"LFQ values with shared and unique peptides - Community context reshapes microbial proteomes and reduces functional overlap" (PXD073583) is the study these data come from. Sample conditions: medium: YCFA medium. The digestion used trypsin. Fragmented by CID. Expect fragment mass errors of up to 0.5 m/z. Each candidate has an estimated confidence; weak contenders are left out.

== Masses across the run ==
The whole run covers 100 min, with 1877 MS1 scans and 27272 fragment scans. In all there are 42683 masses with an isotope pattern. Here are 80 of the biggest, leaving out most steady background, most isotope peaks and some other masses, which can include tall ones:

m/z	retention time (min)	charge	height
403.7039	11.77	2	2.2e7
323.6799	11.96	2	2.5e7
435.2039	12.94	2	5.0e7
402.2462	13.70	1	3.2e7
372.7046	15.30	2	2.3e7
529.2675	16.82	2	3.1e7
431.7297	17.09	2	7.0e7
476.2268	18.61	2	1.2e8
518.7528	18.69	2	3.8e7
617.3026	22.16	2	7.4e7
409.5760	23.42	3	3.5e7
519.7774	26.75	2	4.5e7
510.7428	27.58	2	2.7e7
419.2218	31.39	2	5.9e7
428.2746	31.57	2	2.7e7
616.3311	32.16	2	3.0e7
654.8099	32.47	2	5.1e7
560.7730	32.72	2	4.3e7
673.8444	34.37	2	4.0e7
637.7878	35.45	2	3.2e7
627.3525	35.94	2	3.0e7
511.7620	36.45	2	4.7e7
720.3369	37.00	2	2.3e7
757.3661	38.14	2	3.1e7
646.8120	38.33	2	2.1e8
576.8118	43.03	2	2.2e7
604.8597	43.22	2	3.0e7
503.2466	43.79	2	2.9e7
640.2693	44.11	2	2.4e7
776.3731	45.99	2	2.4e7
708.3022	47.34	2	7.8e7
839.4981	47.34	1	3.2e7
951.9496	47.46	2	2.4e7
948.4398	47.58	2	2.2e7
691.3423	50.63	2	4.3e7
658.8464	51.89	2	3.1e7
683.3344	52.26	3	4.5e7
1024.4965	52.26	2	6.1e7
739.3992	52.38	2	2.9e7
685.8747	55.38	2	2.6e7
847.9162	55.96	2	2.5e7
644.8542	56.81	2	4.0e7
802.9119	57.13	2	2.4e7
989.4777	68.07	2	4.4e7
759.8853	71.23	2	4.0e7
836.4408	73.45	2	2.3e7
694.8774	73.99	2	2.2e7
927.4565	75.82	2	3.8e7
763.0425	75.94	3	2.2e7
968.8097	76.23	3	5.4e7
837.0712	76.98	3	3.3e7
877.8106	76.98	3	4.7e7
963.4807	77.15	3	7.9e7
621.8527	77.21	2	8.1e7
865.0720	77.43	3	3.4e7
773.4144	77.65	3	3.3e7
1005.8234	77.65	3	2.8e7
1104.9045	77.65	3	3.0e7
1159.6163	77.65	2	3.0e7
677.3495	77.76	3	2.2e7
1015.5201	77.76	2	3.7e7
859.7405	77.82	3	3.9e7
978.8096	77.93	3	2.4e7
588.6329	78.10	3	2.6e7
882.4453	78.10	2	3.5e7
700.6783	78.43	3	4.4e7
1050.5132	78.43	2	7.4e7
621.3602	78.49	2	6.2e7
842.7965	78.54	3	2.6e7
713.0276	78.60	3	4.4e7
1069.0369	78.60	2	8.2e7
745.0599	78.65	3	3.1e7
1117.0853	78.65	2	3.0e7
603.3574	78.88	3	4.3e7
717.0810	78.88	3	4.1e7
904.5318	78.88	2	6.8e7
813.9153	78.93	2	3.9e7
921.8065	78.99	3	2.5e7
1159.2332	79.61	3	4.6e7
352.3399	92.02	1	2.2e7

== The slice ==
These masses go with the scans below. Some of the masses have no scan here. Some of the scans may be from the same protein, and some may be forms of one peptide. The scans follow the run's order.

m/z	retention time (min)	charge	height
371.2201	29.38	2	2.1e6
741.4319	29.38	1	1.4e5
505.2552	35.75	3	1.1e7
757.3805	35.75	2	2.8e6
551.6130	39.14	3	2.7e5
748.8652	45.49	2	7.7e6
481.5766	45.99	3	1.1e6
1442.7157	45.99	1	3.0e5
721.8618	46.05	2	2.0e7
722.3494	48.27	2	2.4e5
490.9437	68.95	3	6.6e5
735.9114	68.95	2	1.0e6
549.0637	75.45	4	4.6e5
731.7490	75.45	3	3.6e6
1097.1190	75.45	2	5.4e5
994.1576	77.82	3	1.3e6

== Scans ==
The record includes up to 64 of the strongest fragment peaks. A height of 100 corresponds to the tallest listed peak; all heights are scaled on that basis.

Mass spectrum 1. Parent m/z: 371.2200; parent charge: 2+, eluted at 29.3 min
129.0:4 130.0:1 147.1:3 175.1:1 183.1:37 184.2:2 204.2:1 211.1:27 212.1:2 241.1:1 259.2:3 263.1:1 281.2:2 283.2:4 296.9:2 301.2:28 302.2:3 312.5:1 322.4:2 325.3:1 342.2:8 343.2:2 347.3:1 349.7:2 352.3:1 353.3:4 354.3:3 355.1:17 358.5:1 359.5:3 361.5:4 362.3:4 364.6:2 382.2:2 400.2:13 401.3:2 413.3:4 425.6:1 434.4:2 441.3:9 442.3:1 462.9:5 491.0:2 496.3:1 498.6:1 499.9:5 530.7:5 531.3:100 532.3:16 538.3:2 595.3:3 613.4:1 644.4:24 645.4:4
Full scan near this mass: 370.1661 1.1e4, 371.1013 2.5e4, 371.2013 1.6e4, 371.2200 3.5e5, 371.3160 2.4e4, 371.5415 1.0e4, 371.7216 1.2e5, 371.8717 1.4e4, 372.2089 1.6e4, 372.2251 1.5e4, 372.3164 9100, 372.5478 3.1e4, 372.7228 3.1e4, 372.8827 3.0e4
Peak assignments:
129.0 → y1-H2O
147.1 → y1
183.1 → a2
211.1 → b2
283.2 → y3-H2O
301.2 → y3
342.2 → b3
362.3 → prec-H2O++
400.2 → y4
401.3 → y4 isotope
413.3 → a4
441.3 → b4
442.3 → b4 isotope
531.3 → y5
532.3 → y5 isotope
595.3 → b6
644.4 → y6
645.4 → y6 isotope
Candidate: PLMVPGK
Match probability: 99%
Protein: M18 family aminopeptidase (SAMN02745229_02352, A0A1M5ZKM1, Butyrivibrio fibrisolvens)

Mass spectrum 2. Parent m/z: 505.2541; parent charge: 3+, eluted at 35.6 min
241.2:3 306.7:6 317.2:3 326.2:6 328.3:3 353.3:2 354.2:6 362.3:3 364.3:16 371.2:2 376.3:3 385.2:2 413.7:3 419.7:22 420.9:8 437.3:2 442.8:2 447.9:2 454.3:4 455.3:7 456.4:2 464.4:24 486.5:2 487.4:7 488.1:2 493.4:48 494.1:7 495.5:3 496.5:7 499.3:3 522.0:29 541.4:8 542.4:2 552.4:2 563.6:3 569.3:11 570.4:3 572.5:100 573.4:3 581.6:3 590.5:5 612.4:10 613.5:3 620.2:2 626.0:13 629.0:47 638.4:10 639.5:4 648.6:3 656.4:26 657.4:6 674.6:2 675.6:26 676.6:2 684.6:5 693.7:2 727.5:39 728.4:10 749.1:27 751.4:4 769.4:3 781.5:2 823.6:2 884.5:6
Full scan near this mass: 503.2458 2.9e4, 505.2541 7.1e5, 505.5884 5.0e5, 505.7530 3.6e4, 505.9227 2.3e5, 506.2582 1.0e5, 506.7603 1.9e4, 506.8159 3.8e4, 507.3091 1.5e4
Peak assignments:
241.2 → b2-NH3
317.2 → y3
353.3 → b3-H2O
364.3 → y7++
419.7 → y12+++
464.4 → y9++
522.0 → y10++ or b10-H2O++
541.4 → y5
542.4 → y5 isotope
569.3 → b5-H2O
570.4 → b5-H2O isotope
572.5 → y11++
612.4 → y6
613.5 → y6 isotope
626.0 → b12-H2O++
629.0 → y12++
656.4 → b6-H2O
675.6 → b13-H2O++
727.5 → y7
728.4 → y7 isotope
Candidate: QEITDSIDASHAVK
Match probability: 99%
Protein: M18 family aminopeptidase (SAMN02745229_02352, A0A1M5ZKM1, Butyrivibrio fibrisolvens)

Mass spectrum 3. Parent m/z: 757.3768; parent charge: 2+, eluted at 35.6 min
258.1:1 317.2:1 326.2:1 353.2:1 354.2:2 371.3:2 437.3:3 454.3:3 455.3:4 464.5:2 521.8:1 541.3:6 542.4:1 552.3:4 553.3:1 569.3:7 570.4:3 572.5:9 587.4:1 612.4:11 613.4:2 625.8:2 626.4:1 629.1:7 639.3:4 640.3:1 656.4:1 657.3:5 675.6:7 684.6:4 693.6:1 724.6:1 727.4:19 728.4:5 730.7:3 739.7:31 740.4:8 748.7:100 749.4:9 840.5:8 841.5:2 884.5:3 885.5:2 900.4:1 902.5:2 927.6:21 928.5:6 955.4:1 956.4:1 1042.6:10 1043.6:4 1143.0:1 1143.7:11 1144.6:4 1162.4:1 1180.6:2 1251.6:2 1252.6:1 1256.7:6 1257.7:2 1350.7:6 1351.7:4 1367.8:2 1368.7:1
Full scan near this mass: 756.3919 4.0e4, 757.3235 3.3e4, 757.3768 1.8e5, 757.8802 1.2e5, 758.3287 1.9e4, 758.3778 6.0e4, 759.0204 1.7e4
The same neutral mass as scan 2, at another charge and at about the same time. The peaks in common include that scan's y3, y5, y6, y7, y11++ and y12++.
Peak assignments:
317.2 → y3
354.2 → b3-NH3
371.3 → b3
437.3 → y4-NH3
455.3 → b4-NH3
541.3 → y5
542.4 → y5 isotope
569.3 → b5-H2O
572.5 → y11++
612.4 → y6
613.4 → y6 isotope
629.1 → y12++
657.3 → b6-NH3
727.4 → y7
728.4 → y7 isotope
748.7 → prec-H2O++
840.5 → y8
841.5 → y8 isotope
884.5 → b8-H2O
927.6 → y9
928.5 → y9 isotope
1042.6 → y10
1143.7 → y11
1144.6 → y11 isotope
1251.6 → b12-NH3
1252.6 → b12-NH3 isotope
1256.7 → y12
1257.7 → y12 isotope
1350.7 → b13-NH3
1351.7 → b13-NH3 isotope
Candidate: QEITDSIDASHAVK
Match probability: 99%
Protein: M18 family aminopeptidase (SAMN02745229_02352, A0A1M5ZKM1, Butyrivibrio fibrisolvens)

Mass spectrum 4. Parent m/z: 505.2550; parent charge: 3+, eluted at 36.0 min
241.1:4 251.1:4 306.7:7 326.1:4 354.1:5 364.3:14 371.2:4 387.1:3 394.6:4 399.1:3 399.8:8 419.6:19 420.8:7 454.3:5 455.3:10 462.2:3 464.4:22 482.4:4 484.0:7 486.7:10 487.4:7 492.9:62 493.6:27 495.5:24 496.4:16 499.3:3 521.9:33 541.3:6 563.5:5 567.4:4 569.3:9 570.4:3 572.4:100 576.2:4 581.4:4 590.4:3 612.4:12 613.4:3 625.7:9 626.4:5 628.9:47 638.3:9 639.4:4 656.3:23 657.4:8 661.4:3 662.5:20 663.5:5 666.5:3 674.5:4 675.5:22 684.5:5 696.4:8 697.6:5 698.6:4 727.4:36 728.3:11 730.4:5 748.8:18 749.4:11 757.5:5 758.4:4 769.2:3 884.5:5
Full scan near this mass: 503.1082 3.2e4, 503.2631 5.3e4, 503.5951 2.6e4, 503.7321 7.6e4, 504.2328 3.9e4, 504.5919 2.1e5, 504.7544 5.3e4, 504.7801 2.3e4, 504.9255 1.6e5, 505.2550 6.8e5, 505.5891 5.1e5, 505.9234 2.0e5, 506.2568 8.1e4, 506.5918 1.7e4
Same precursor as scan 2 and at about the same time. Shared peaks include that scan's y5, y6, y7, y7++, y9++, y11++, y12++ and y12+++.
Peak assignments:
241.1 → b2-NH3
364.3 → y7++
371.2 → b3
419.6 → y12+++
455.3 → b4-NH3 or y9-H2O++
464.4 → y9++
521.9 → y10++
541.3 → y5
569.3 → b5-H2O
570.4 → b5-H2O isotope
572.4 → y11++
612.4 → y6
613.4 → y6 isotope
625.7 → b12-H2O++
628.9 → y12++
656.3 → b6-H2O
675.5 → b13-H2O++
727.4 → y7
728.3 → y7 isotope
Candidate: QEITDSIDASHAVK
Match probability: 99%
Protein: M18 family aminopeptidase (SAMN02745229_02352, A0A1M5ZKM1, Butyrivibrio fibrisolvens)

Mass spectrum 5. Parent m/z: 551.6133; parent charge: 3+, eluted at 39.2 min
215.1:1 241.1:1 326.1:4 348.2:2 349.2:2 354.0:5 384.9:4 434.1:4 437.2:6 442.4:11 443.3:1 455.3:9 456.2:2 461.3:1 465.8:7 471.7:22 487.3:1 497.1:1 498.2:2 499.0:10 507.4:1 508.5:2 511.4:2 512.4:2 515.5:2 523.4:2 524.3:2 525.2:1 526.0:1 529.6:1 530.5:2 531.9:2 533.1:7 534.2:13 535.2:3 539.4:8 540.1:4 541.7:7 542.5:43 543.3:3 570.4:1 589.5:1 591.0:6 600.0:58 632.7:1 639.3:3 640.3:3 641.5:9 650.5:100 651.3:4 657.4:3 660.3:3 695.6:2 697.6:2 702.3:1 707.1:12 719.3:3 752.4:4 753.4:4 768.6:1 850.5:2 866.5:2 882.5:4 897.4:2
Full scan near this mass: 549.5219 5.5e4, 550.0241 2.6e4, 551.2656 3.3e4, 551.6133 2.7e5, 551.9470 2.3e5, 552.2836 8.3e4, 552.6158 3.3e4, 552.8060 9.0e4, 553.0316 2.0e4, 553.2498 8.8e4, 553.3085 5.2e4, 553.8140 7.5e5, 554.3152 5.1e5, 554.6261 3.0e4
Peak assignments:
326.1 → a3
349.2 → y6++
354.0 → b3
384.9 → y7++
437.2 → b4-H2O
442.4 → y8++
455.3 → b4
456.2 → b4 isotope
471.7 → y13+++
499.0 → y9++
542.5 → y10++
600.0 → y11++
639.3 → b6-H2O
640.3 → b6-NH3
641.5 → y12-H2O++
650.5 → y12++
657.4 → b6
707.1 → y13++
Candidate: (-17.03)-QEITDSIDASHAVKR
Match probability: 99%
Protein: M18 family aminopeptidase (SAMN02745229_02352, A0A1M5ZKM1, Butyrivibrio fibrisolvens)

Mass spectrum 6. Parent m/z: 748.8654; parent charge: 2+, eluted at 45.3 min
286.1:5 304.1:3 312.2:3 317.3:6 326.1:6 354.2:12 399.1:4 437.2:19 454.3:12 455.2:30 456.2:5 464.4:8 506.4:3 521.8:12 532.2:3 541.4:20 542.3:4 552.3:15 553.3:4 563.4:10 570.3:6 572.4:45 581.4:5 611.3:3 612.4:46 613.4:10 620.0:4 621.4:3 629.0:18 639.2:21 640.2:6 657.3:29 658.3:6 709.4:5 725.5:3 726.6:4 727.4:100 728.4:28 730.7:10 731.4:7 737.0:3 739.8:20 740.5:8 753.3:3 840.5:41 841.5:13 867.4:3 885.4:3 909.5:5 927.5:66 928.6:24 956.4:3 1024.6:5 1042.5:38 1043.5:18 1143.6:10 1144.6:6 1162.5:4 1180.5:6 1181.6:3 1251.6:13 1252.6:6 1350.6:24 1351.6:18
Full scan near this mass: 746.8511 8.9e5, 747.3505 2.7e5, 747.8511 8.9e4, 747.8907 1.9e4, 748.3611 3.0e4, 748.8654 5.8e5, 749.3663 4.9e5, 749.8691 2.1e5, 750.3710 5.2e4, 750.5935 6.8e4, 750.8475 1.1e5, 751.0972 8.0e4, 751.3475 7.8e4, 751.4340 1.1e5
Relative to scan 3, this peptide measures about 17.02 Da lighter. Shared peaks include that scan's y6, y7, y8, y9, y10, y11, y11++ and y12++. Moved by the same mass: scan 3's b3 to 354.2.
Peak assignments:
317.3 → y3
354.2 → b3
437.2 → b4-H2O
454.3 → y4
455.2 → b4
456.2 → b4 isotope
464.4 → y9++
521.8 → y10++
541.4 → y5
552.3 → b5-H2O
563.4 → y11-H2O++
570.3 → b5
572.4 → y11++
612.4 → y6
613.4 → y6 isotope
629.0 → y12++
639.2 → b6-H2O
657.3 → b6
658.3 → b6 isotope
709.4 → y7-H2O
727.4 → y7
728.4 → y7 isotope
739.8 → prec-H2O++
753.3 → b7-NH3
840.5 → y8
841.5 → y8 isotope
867.4 → b8-H2O
885.4 → b8
909.5 → y9-H2O
927.5 → y9
928.6 → y9 isotope
956.4 → b9
1024.6 → y10-H2O
1042.5 → y10
1143.6 → y11
1144.6 → y11 isotope
1162.5 → b11-H2O
1180.5 → b11
1181.6 → b11 isotope
1251.6 → b12
1252.6 → b12 isotope
1350.6 → b13
1351.6 → b13 isotope
Candidate: (-17.03)-QEITDSIDASHAVK
Match probability: 99%
Protein: M18 family aminopeptidase (SAMN02745229_02352, A0A1M5ZKM1, Butyrivibrio fibrisolvens)

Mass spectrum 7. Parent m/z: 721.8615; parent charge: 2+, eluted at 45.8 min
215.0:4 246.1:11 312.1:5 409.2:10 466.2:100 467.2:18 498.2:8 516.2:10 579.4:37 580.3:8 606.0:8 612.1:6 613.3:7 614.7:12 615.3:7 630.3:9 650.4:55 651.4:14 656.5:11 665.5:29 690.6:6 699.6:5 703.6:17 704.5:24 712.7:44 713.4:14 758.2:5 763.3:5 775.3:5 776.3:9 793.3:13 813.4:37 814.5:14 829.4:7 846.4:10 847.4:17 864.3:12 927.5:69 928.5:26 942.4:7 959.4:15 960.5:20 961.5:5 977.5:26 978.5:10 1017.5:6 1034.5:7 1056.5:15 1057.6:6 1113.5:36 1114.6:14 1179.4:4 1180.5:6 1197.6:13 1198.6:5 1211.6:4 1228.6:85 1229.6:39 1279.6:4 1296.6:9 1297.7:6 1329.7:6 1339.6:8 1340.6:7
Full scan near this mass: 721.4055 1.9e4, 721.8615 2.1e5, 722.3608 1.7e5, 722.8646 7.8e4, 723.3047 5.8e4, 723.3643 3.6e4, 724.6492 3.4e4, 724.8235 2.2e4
Peak assignments:
215.0 → b2
246.1 → y2
312.1 → b3-H2O
409.2 → y3
466.2 → y4
467.2 → y4 isotope
498.2 → b5-H2O
516.2 → b5
579.4 → y5
580.3 → y5 isotope
613.3 → b6-NH3
630.3 → b6
650.4 → y6
651.4 → y6 isotope
656.5 → y12-H2O++
665.5 → y12++
712.7 → prec-H2O++
775.3 → b7-H2O
776.3 → b7-NH3
793.3 → b7
813.4 → y7
814.5 → y7 isotope
846.4 → b8-H2O
847.4 → b8-NH3
864.3 → b8
927.5 → y8
928.5 → y8 isotope
959.4 → b9-H2O
960.5 → b9-NH3
961.5 → b9-NH3 isotope
977.5 → b9
978.5 → b9 isotope
1017.5 → b10-NH3
1034.5 → b10
1056.5 → y9
1057.6 → y9 isotope
1113.5 → y10
1114.6 → y10 isotope
1179.4 → b11-H2O
1180.5 → b11-NH3
1197.6 → b11
1198.6 → b11 isotope
1211.6 → y11-NH3
1228.6 → y11
1229.6 → y11 isotope
1279.6 → b12-NH3
1296.6 → b12
1297.7 → b12 isotope
1329.7 → y12
Candidate: LTDGENYAIGYVK
Match probability: 99%
Protein: M18 family aminopeptidase (SAMN02745229_02352, A0A1M5ZKM1, Butyrivibrio fibrisolvens)

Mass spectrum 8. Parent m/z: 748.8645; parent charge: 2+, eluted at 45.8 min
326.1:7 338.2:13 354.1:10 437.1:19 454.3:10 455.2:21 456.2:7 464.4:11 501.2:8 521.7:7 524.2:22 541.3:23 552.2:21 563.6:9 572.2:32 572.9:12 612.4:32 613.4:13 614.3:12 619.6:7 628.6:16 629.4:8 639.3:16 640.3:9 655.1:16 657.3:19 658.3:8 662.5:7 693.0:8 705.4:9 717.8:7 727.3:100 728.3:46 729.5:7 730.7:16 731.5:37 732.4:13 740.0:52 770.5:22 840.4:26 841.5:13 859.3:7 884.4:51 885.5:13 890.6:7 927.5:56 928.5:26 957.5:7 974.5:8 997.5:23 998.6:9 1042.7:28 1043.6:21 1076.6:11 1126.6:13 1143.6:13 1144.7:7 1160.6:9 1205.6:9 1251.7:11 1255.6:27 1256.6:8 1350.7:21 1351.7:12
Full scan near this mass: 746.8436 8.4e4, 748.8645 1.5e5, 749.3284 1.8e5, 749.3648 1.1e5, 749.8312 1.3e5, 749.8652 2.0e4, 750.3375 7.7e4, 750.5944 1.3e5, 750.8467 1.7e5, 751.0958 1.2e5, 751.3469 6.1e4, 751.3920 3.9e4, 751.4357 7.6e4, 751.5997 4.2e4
Same precursor as scan 6. The peaks in common include scan 6's y7, y8, y9, y9++, y10, y10++, y11 and y11++.
Peak assignments:
326.1 → a3
354.1 → b3
454.3 → y4
455.2 → b4
456.2 → b4 isotope
464.4 → y9++
521.7 → y10++
524.2 → y5-NH3
541.3 → y5
552.2 → b5-H2O
572.2 → y11++
612.4 → y6
613.4 → y6 isotope
639.3 → b6-H2O
657.3 → b6
658.3 → b6 isotope
727.3 → y7
728.3 → y7 isotope
740.0 → prec-H2O++
770.5 → b7
840.4 → y8
841.5 → y8 isotope
927.5 → y9
928.5 → y9 isotope
1042.7 → y10
1043.6 → y10 isotope
1143.6 → y11
1144.7 → y11 isotope
1251.7 → b12
1350.7 → b13
1351.7 → b13 isotope
Candidate: (-17.03)-QEITDSIDASHAVK
Match probability: 99%
Protein: M18 family aminopeptidase (SAMN02745229_02352, A0A1M5ZKM1, Butyrivibrio fibrisolvens)

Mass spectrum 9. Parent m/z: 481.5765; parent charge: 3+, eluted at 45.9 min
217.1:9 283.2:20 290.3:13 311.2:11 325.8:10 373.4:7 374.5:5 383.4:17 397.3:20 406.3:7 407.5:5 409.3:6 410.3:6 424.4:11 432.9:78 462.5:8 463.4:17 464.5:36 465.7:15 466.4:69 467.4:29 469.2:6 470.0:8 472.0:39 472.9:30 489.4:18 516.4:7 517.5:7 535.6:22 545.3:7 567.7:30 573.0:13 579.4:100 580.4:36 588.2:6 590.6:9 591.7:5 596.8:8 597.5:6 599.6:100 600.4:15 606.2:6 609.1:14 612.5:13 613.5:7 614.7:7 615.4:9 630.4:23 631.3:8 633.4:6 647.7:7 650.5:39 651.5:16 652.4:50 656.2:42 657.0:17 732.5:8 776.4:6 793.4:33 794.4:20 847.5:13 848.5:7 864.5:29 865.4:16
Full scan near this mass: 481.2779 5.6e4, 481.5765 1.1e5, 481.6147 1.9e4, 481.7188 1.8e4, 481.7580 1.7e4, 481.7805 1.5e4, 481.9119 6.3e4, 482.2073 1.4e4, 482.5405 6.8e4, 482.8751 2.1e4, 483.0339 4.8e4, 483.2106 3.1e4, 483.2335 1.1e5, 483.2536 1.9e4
The same neutral mass as scan 7, in a different charge state and at about the same time. Recurring here: that scan's b5, b6, b7, b8, y3, y4, y5 and y6.
Peak assignments:
290.3 → y5++
325.8 → y6++
397.3 → b7++
409.3 → y3
432.9 → b8++
464.5 → y8++
466.4 → y4
467.4 → y4 isotope
489.4 → b9++
516.4 → b5
579.4 → y5
580.4 → y5 isotope
599.6 → b11++
630.4 → b6
631.3 → b6 isotope
633.4 → y6-NH3
650.5 → y6
651.5 → y6 isotope
776.4 → b7-NH3
793.4 → b7
794.4 → b7 isotope
864.5 → b8
865.4 → b8 isotope
Candidate: LTDGENYAIGYVK
Match probability: 99%
Protein: M18 family aminopeptidase (SAMN02745229_02352, A0A1M5ZKM1, Butyrivibrio fibrisolvens)

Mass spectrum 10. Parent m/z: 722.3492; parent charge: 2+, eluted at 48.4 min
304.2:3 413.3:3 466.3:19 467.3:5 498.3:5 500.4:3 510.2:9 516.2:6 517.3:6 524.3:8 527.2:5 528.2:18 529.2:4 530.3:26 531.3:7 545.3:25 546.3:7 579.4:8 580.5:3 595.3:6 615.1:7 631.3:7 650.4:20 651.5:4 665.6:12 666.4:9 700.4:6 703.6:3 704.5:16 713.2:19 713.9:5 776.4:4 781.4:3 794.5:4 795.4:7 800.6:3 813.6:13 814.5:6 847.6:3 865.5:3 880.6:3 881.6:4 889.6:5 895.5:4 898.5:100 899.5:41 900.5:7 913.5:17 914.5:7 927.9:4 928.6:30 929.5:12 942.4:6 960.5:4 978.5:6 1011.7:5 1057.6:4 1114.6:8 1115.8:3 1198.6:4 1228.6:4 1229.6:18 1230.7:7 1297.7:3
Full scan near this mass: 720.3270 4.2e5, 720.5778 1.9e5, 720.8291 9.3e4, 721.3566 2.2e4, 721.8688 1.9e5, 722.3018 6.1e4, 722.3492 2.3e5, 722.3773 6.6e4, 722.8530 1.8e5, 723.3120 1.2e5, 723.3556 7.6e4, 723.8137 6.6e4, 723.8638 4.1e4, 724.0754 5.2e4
Compared with scan 7, the neutral mass is about 0.98 Da heavier. Recurring here: scan 7's b5, y4, y5, y6 and y7.
Peak assignments:
466.3 → y4
467.3 → y4 isotope
498.3 → b5-H2O
516.2 → b5
579.4 → y5
580.5 → y5 isotope
631.3 → b6
650.4 → y6
651.5 → y6 isotope
713.2 → prec-H2O++
776.4 → b7-H2O
794.5 → b7
813.6 → y7
814.5 → y7 isotope
865.5 → b8
928.6 → y8
929.5 → y8 isotope
960.5 → b9-H2O
978.5 → b9
1057.6 → y9
1114.6 → y10
1198.6 → b11
1229.6 → y11
1230.7 → y11 isotope
1297.7 → b12
Candidate: LTDGEN(+0.98)YAIGYVK
Match probability: 90%
Protein: M18 family aminopeptidase (SAMN02745229_02352, A0A1M5ZKM1, Butyrivibrio fibrisolvens)

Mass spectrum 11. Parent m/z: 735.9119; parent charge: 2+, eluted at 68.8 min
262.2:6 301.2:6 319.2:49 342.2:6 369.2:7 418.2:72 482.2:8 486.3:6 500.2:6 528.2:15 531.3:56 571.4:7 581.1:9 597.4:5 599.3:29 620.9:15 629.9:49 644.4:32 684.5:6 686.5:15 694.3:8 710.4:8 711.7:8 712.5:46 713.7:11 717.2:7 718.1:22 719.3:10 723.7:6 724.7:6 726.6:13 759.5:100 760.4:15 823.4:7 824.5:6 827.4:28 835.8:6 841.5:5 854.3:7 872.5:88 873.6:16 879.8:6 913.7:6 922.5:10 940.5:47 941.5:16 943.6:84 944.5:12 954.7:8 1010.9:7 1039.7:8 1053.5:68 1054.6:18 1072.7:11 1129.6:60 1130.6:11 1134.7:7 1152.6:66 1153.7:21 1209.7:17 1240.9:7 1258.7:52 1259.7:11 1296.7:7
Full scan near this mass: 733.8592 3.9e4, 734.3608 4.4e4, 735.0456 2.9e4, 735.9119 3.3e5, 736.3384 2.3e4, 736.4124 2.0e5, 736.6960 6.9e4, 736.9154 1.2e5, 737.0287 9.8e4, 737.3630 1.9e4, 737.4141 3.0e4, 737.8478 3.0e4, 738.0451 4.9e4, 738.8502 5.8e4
Peak assignments:
262.2 → y2
301.2 → y3-H2O
319.2 → y3
342.2 → b3
418.2 → y4
500.2 → a5
528.2 → b5
531.3 → y5
571.4 → a6
599.3 → b6
620.9 → y12-H2O++
629.9 → y12++
644.4 → y6
684.5 → a7
686.5 → y13++
694.3 → b7-H2O
712.5 → b7
713.7 → b7 isotope
759.5 → y7
760.4 → y7 isotope
827.4 → b8
872.5 → y8
873.6 → y8 isotope
922.5 → b9-H2O
940.5 → b9
941.5 → b9 isotope
943.6 → y9
944.5 → y9 isotope
1053.5 → b10
1072.7 → y10
1129.6 → y11
1130.6 → y11 isotope
1134.7 → b11-H2O
1152.6 → b11
1153.7 → b11 isotope
1209.7 → b12
1258.7 → y12
1259.7 → y12 isotope
1296.7 → b13
Candidate: VIEGEALDLIVGSR
Match probability: 99%
Protein: M18 family aminopeptidase (SAMN02745229_02352, A0A1M5ZKM1, Butyrivibrio fibrisolvens)

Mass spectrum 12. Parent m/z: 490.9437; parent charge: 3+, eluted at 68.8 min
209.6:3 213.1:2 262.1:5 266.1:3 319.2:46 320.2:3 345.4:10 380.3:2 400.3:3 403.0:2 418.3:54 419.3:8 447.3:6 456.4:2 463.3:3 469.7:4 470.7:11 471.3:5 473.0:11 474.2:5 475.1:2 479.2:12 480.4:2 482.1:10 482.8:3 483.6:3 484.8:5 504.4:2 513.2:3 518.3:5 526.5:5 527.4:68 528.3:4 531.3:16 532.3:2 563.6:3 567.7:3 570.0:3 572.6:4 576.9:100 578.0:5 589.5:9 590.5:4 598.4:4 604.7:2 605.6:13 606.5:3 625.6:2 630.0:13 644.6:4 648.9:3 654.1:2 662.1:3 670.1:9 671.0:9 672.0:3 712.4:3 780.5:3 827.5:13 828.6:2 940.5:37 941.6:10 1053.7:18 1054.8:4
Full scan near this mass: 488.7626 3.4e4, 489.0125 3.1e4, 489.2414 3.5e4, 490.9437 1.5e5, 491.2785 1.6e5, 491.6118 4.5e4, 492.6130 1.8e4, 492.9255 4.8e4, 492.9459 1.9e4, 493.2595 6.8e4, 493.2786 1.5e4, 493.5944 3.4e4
The same neutral mass as scan 11, at another charge and at about the same time. Shared peaks include scan 11's b8, b9, b10, y2, y3, y4, y5 and y12++.
Peak assignments:
209.6 → y4++
213.1 → b2
262.1 → y2
266.1 → y5++
319.2 → y3
380.3 → y7++
418.3 → y4
419.3 → y4 isotope
470.7 → b9++
527.4 → b10++
531.3 → y5
532.3 → y5 isotope
576.9 → b11++
605.6 → b12++
630.0 → y12++
648.9 → b13++
712.4 → b7
827.5 → b8
828.6 → b8 isotope
940.5 → b9
941.6 → b9 isotope
1053.7 → b10
1054.8 → b10 isotope
Candidate: VIEGEALDLIVGSR
Match probability: 99%
Protein: M18 family aminopeptidase (SAMN02745229_02352, A0A1M5ZKM1, Butyrivibrio fibrisolvens)

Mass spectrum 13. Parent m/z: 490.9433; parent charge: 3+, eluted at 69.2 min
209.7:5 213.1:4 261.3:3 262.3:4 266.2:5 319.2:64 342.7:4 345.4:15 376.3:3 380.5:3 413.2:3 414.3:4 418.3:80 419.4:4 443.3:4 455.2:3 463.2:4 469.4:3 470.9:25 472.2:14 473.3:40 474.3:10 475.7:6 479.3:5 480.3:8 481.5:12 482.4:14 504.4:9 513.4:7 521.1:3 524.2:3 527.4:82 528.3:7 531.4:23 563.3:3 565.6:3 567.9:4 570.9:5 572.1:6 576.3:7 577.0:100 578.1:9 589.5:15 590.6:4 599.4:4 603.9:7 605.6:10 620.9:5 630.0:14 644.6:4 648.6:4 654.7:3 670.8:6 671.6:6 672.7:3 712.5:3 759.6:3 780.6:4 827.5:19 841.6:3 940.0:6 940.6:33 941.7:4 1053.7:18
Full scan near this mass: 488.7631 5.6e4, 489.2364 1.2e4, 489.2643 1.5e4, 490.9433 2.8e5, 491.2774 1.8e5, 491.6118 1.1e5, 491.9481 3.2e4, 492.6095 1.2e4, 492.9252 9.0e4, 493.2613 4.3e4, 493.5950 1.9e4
Same neutral mass as scan 11, in a different charge state and at about the same time. Recurring here: scan 11's b10, y2, y3, y4, y5, y6, y7 and y12++.
Peak assignments:
209.7 → y4++
262.3 → y2
266.2 → y5++
319.2 → y3
380.5 → y7++
414.3 → b8++
418.3 → y4
419.4 → y4 isotope
470.9 → b9++
472.2 → y9++
513.4 → y5-H2O
527.4 → b10++
531.4 → y5
577.0 → b11++
599.4 → b6
605.6 → b12++
630.0 → y12++
644.6 → y6
712.5 → b7
759.6 → y7
827.5 → b8
940.6 → b9
941.7 → b9 isotope
1053.7 → b10
Candidate: VIEGEALDLIVGSR
Match probability: 99%
Protein: M18 family aminopeptidase (SAMN02745229_02352, A0A1M5ZKM1, Butyrivibrio fibrisolvens)

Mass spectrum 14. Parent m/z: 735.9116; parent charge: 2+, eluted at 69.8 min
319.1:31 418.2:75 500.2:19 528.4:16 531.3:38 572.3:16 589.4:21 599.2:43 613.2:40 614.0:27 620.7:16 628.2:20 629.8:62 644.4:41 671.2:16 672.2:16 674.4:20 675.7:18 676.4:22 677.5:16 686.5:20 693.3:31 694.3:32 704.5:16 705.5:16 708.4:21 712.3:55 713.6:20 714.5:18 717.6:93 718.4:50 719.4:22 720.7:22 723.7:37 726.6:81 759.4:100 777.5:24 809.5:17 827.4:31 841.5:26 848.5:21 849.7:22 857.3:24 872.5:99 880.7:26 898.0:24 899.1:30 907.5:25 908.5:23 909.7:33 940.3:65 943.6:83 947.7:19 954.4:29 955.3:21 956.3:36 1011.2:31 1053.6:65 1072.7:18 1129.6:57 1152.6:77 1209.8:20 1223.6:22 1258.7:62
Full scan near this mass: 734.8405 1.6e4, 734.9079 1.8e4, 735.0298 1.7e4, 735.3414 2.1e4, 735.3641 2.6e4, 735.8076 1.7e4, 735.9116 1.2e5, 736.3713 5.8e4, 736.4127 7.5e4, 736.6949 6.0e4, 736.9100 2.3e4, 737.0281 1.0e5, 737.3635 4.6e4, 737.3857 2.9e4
Same neutral mass as scan 13, in a different charge state. The peaks in common include that scan's b8, b10, y3, y4, y5, y6, y7 and y12++.
Peak assignments:
319.1 → y3
418.2 → y4
500.2 → a5
528.4 → b5
531.3 → y5
599.2 → b6
629.8 → y12++
644.4 → y6
686.5 → y13++
694.3 → b7-H2O
712.3 → b7
726.6 → prec-H2O++
759.4 → y7
827.4 → b8
872.5 → y8
943.6 → y9
1053.6 → b10
1072.7 → y10
1129.6 → y11
1152.6 → b11
1209.8 → b12
1258.7 → y12
Candidate: VIEGEALDLIVGSR
Match probability: 99%
Protein: M18 family aminopeptidase (SAMN02745229_02352, A0A1M5ZKM1, Butyrivibrio fibrisolvens)

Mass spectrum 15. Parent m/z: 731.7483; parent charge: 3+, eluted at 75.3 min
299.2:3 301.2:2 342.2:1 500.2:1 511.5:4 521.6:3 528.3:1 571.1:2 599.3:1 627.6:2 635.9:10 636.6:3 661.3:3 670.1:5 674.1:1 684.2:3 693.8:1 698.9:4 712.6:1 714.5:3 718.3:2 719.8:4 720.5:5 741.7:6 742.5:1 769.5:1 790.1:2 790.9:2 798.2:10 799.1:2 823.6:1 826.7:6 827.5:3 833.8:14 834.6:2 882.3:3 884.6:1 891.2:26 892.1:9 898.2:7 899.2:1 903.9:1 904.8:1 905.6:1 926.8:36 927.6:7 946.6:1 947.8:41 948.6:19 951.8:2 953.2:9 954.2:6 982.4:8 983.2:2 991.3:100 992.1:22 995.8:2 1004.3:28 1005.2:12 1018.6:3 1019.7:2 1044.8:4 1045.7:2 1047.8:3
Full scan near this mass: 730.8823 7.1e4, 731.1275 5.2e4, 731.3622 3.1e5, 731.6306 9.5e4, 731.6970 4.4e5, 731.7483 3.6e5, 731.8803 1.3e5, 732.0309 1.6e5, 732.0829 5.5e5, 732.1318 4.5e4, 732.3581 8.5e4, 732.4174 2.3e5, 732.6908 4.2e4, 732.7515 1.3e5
Peak assignments:
521.6 → y10++
798.2 → y15++
833.8 → y16++
926.8 → y18++
982.4 → y19-H2O++ or y19-NH3++
991.3 → y19++
1047.8 → y20++
Candidate: VIEGEALDLIVGSRPLMVPGK
Match probability: 99%
Protein: M18 family aminopeptidase (SAMN02745229_02352, A0A1M5ZKM1, Butyrivibrio fibrisolvens)

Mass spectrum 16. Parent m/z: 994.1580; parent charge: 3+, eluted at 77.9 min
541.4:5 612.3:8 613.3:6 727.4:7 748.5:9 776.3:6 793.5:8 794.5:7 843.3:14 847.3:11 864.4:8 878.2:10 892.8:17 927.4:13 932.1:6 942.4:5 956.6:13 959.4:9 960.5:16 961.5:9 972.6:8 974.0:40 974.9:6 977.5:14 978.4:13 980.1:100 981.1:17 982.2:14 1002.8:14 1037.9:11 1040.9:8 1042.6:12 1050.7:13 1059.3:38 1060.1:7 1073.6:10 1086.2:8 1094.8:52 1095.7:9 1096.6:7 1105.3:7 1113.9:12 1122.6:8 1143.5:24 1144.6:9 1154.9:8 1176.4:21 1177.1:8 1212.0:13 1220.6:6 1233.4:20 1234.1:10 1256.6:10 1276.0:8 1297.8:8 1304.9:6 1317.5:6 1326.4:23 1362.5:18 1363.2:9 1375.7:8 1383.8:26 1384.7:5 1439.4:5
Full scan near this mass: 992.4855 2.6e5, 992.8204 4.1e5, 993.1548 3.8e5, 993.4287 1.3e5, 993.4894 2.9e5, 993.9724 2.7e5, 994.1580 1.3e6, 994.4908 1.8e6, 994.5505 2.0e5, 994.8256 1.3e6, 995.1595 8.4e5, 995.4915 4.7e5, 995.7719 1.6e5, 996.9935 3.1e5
Against scan 3, the neutral mass is about 1466.71 Da heavier. Shared peaks include scan 3's y5, y7, y9, y10, y11 and y12.
Peak assignments:
541.4 → y5
727.4 → y7
748.5 → y14-H2O++
776.3 → b7-NH3
793.5 → b7
843.3 → y15++
847.3 → b8-NH3
864.4 → b8
892.8 → y16++
927.4 → y9
956.6 → y26+++
959.4 → b9-H2O
960.5 → b9-NH3
961.5 → b9-NH3 isotope
974.0 → y17++
977.5 → b9
1002.8 → y18++
1042.6 → y10
1059.3 → y19++
1094.8 → y20++
1143.5 → y11
1144.6 → y11 isotope
1176.4 → y21++ or b21-H2O++
1220.6 → b22++
1233.4 → y22++
1256.6 → y12
1297.8 → y23++
1326.4 → y24++
1383.8 → y25++
Candidate: LTDGENYAIGYVK(+43.01)QEITDSIDASHAVK
Match probability: 85%
Protein: M18 family aminopeptidase (SAMN02745229_02352, A0A1M5ZKM1, Butyrivibrio fibrisolvens)

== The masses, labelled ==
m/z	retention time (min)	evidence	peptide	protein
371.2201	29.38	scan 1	PLMVPGK	M18 family aminopeptidase (A0A1M5ZKM1)
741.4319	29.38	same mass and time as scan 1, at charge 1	PLMVPGK	M18 family aminopeptidase (A0A1M5ZKM1)
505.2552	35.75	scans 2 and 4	QEITDSIDASHAVK	M18 family aminopeptidase (A0A1M5ZKM1)
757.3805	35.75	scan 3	QEITDSIDASHAVK	M18 family aminopeptidase (A0A1M5ZKM1)
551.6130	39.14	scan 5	(-17.03)-QEITDSIDASHAVKR	M18 family aminopeptidase (A0A1M5ZKM1)
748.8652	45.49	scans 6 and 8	(-17.03)-QEITDSIDASHAVK	M18 family aminopeptidase (A0A1M5ZKM1)
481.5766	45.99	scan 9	LTDGENYAIGYVK	M18 family aminopeptidase (A0A1M5ZKM1)
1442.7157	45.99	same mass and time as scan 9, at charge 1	LTDGENYAIGYVK	M18 family aminopeptidase (A0A1M5ZKM1)
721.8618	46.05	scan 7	LTDGENYAIGYVK	M18 family aminopeptidase (A0A1M5ZKM1)
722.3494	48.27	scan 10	LTDGEN(+0.98)YAIGYVK	M18 family aminopeptidase (A0A1M5ZKM1)
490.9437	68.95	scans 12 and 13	VIEGEALDLIVGSR	M18 family aminopeptidase (A0A1M5ZKM1)
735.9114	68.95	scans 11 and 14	VIEGEALDLIVGSR	M18 family aminopeptidase (A0A1M5ZKM1)
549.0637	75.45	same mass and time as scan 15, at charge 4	VIEGEALDLIVGSRPLMVPGK	M18 family aminopeptidase (A0A1M5ZKM1)
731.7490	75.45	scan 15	VIEGEALDLIVGSRPLMVPGK	M18 family aminopeptidase (A0A1M5ZKM1)
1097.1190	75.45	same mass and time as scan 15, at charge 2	VIEGEALDLIVGSRPLMVPGK	M18 family aminopeptidase (A0A1M5ZKM1)
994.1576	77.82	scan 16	LTDGENYAIGYVK(+43.01)QEITDSIDASHAVK	M18 family aminopeptidase (A0A1M5ZKM1)

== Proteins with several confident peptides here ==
- Scans 1, 2, 3, 4, 5, 6, 7, 8, 9, 10, 11, 12, 13, 14, 15 and 16: 7 peptides of M18 family aminopeptidase (SAMN02745229_02352, A0A1M5ZKM1, Butyrivibrio fibrisolvens). These scans cover residues 187-207 and 218-245 of its 497 residues.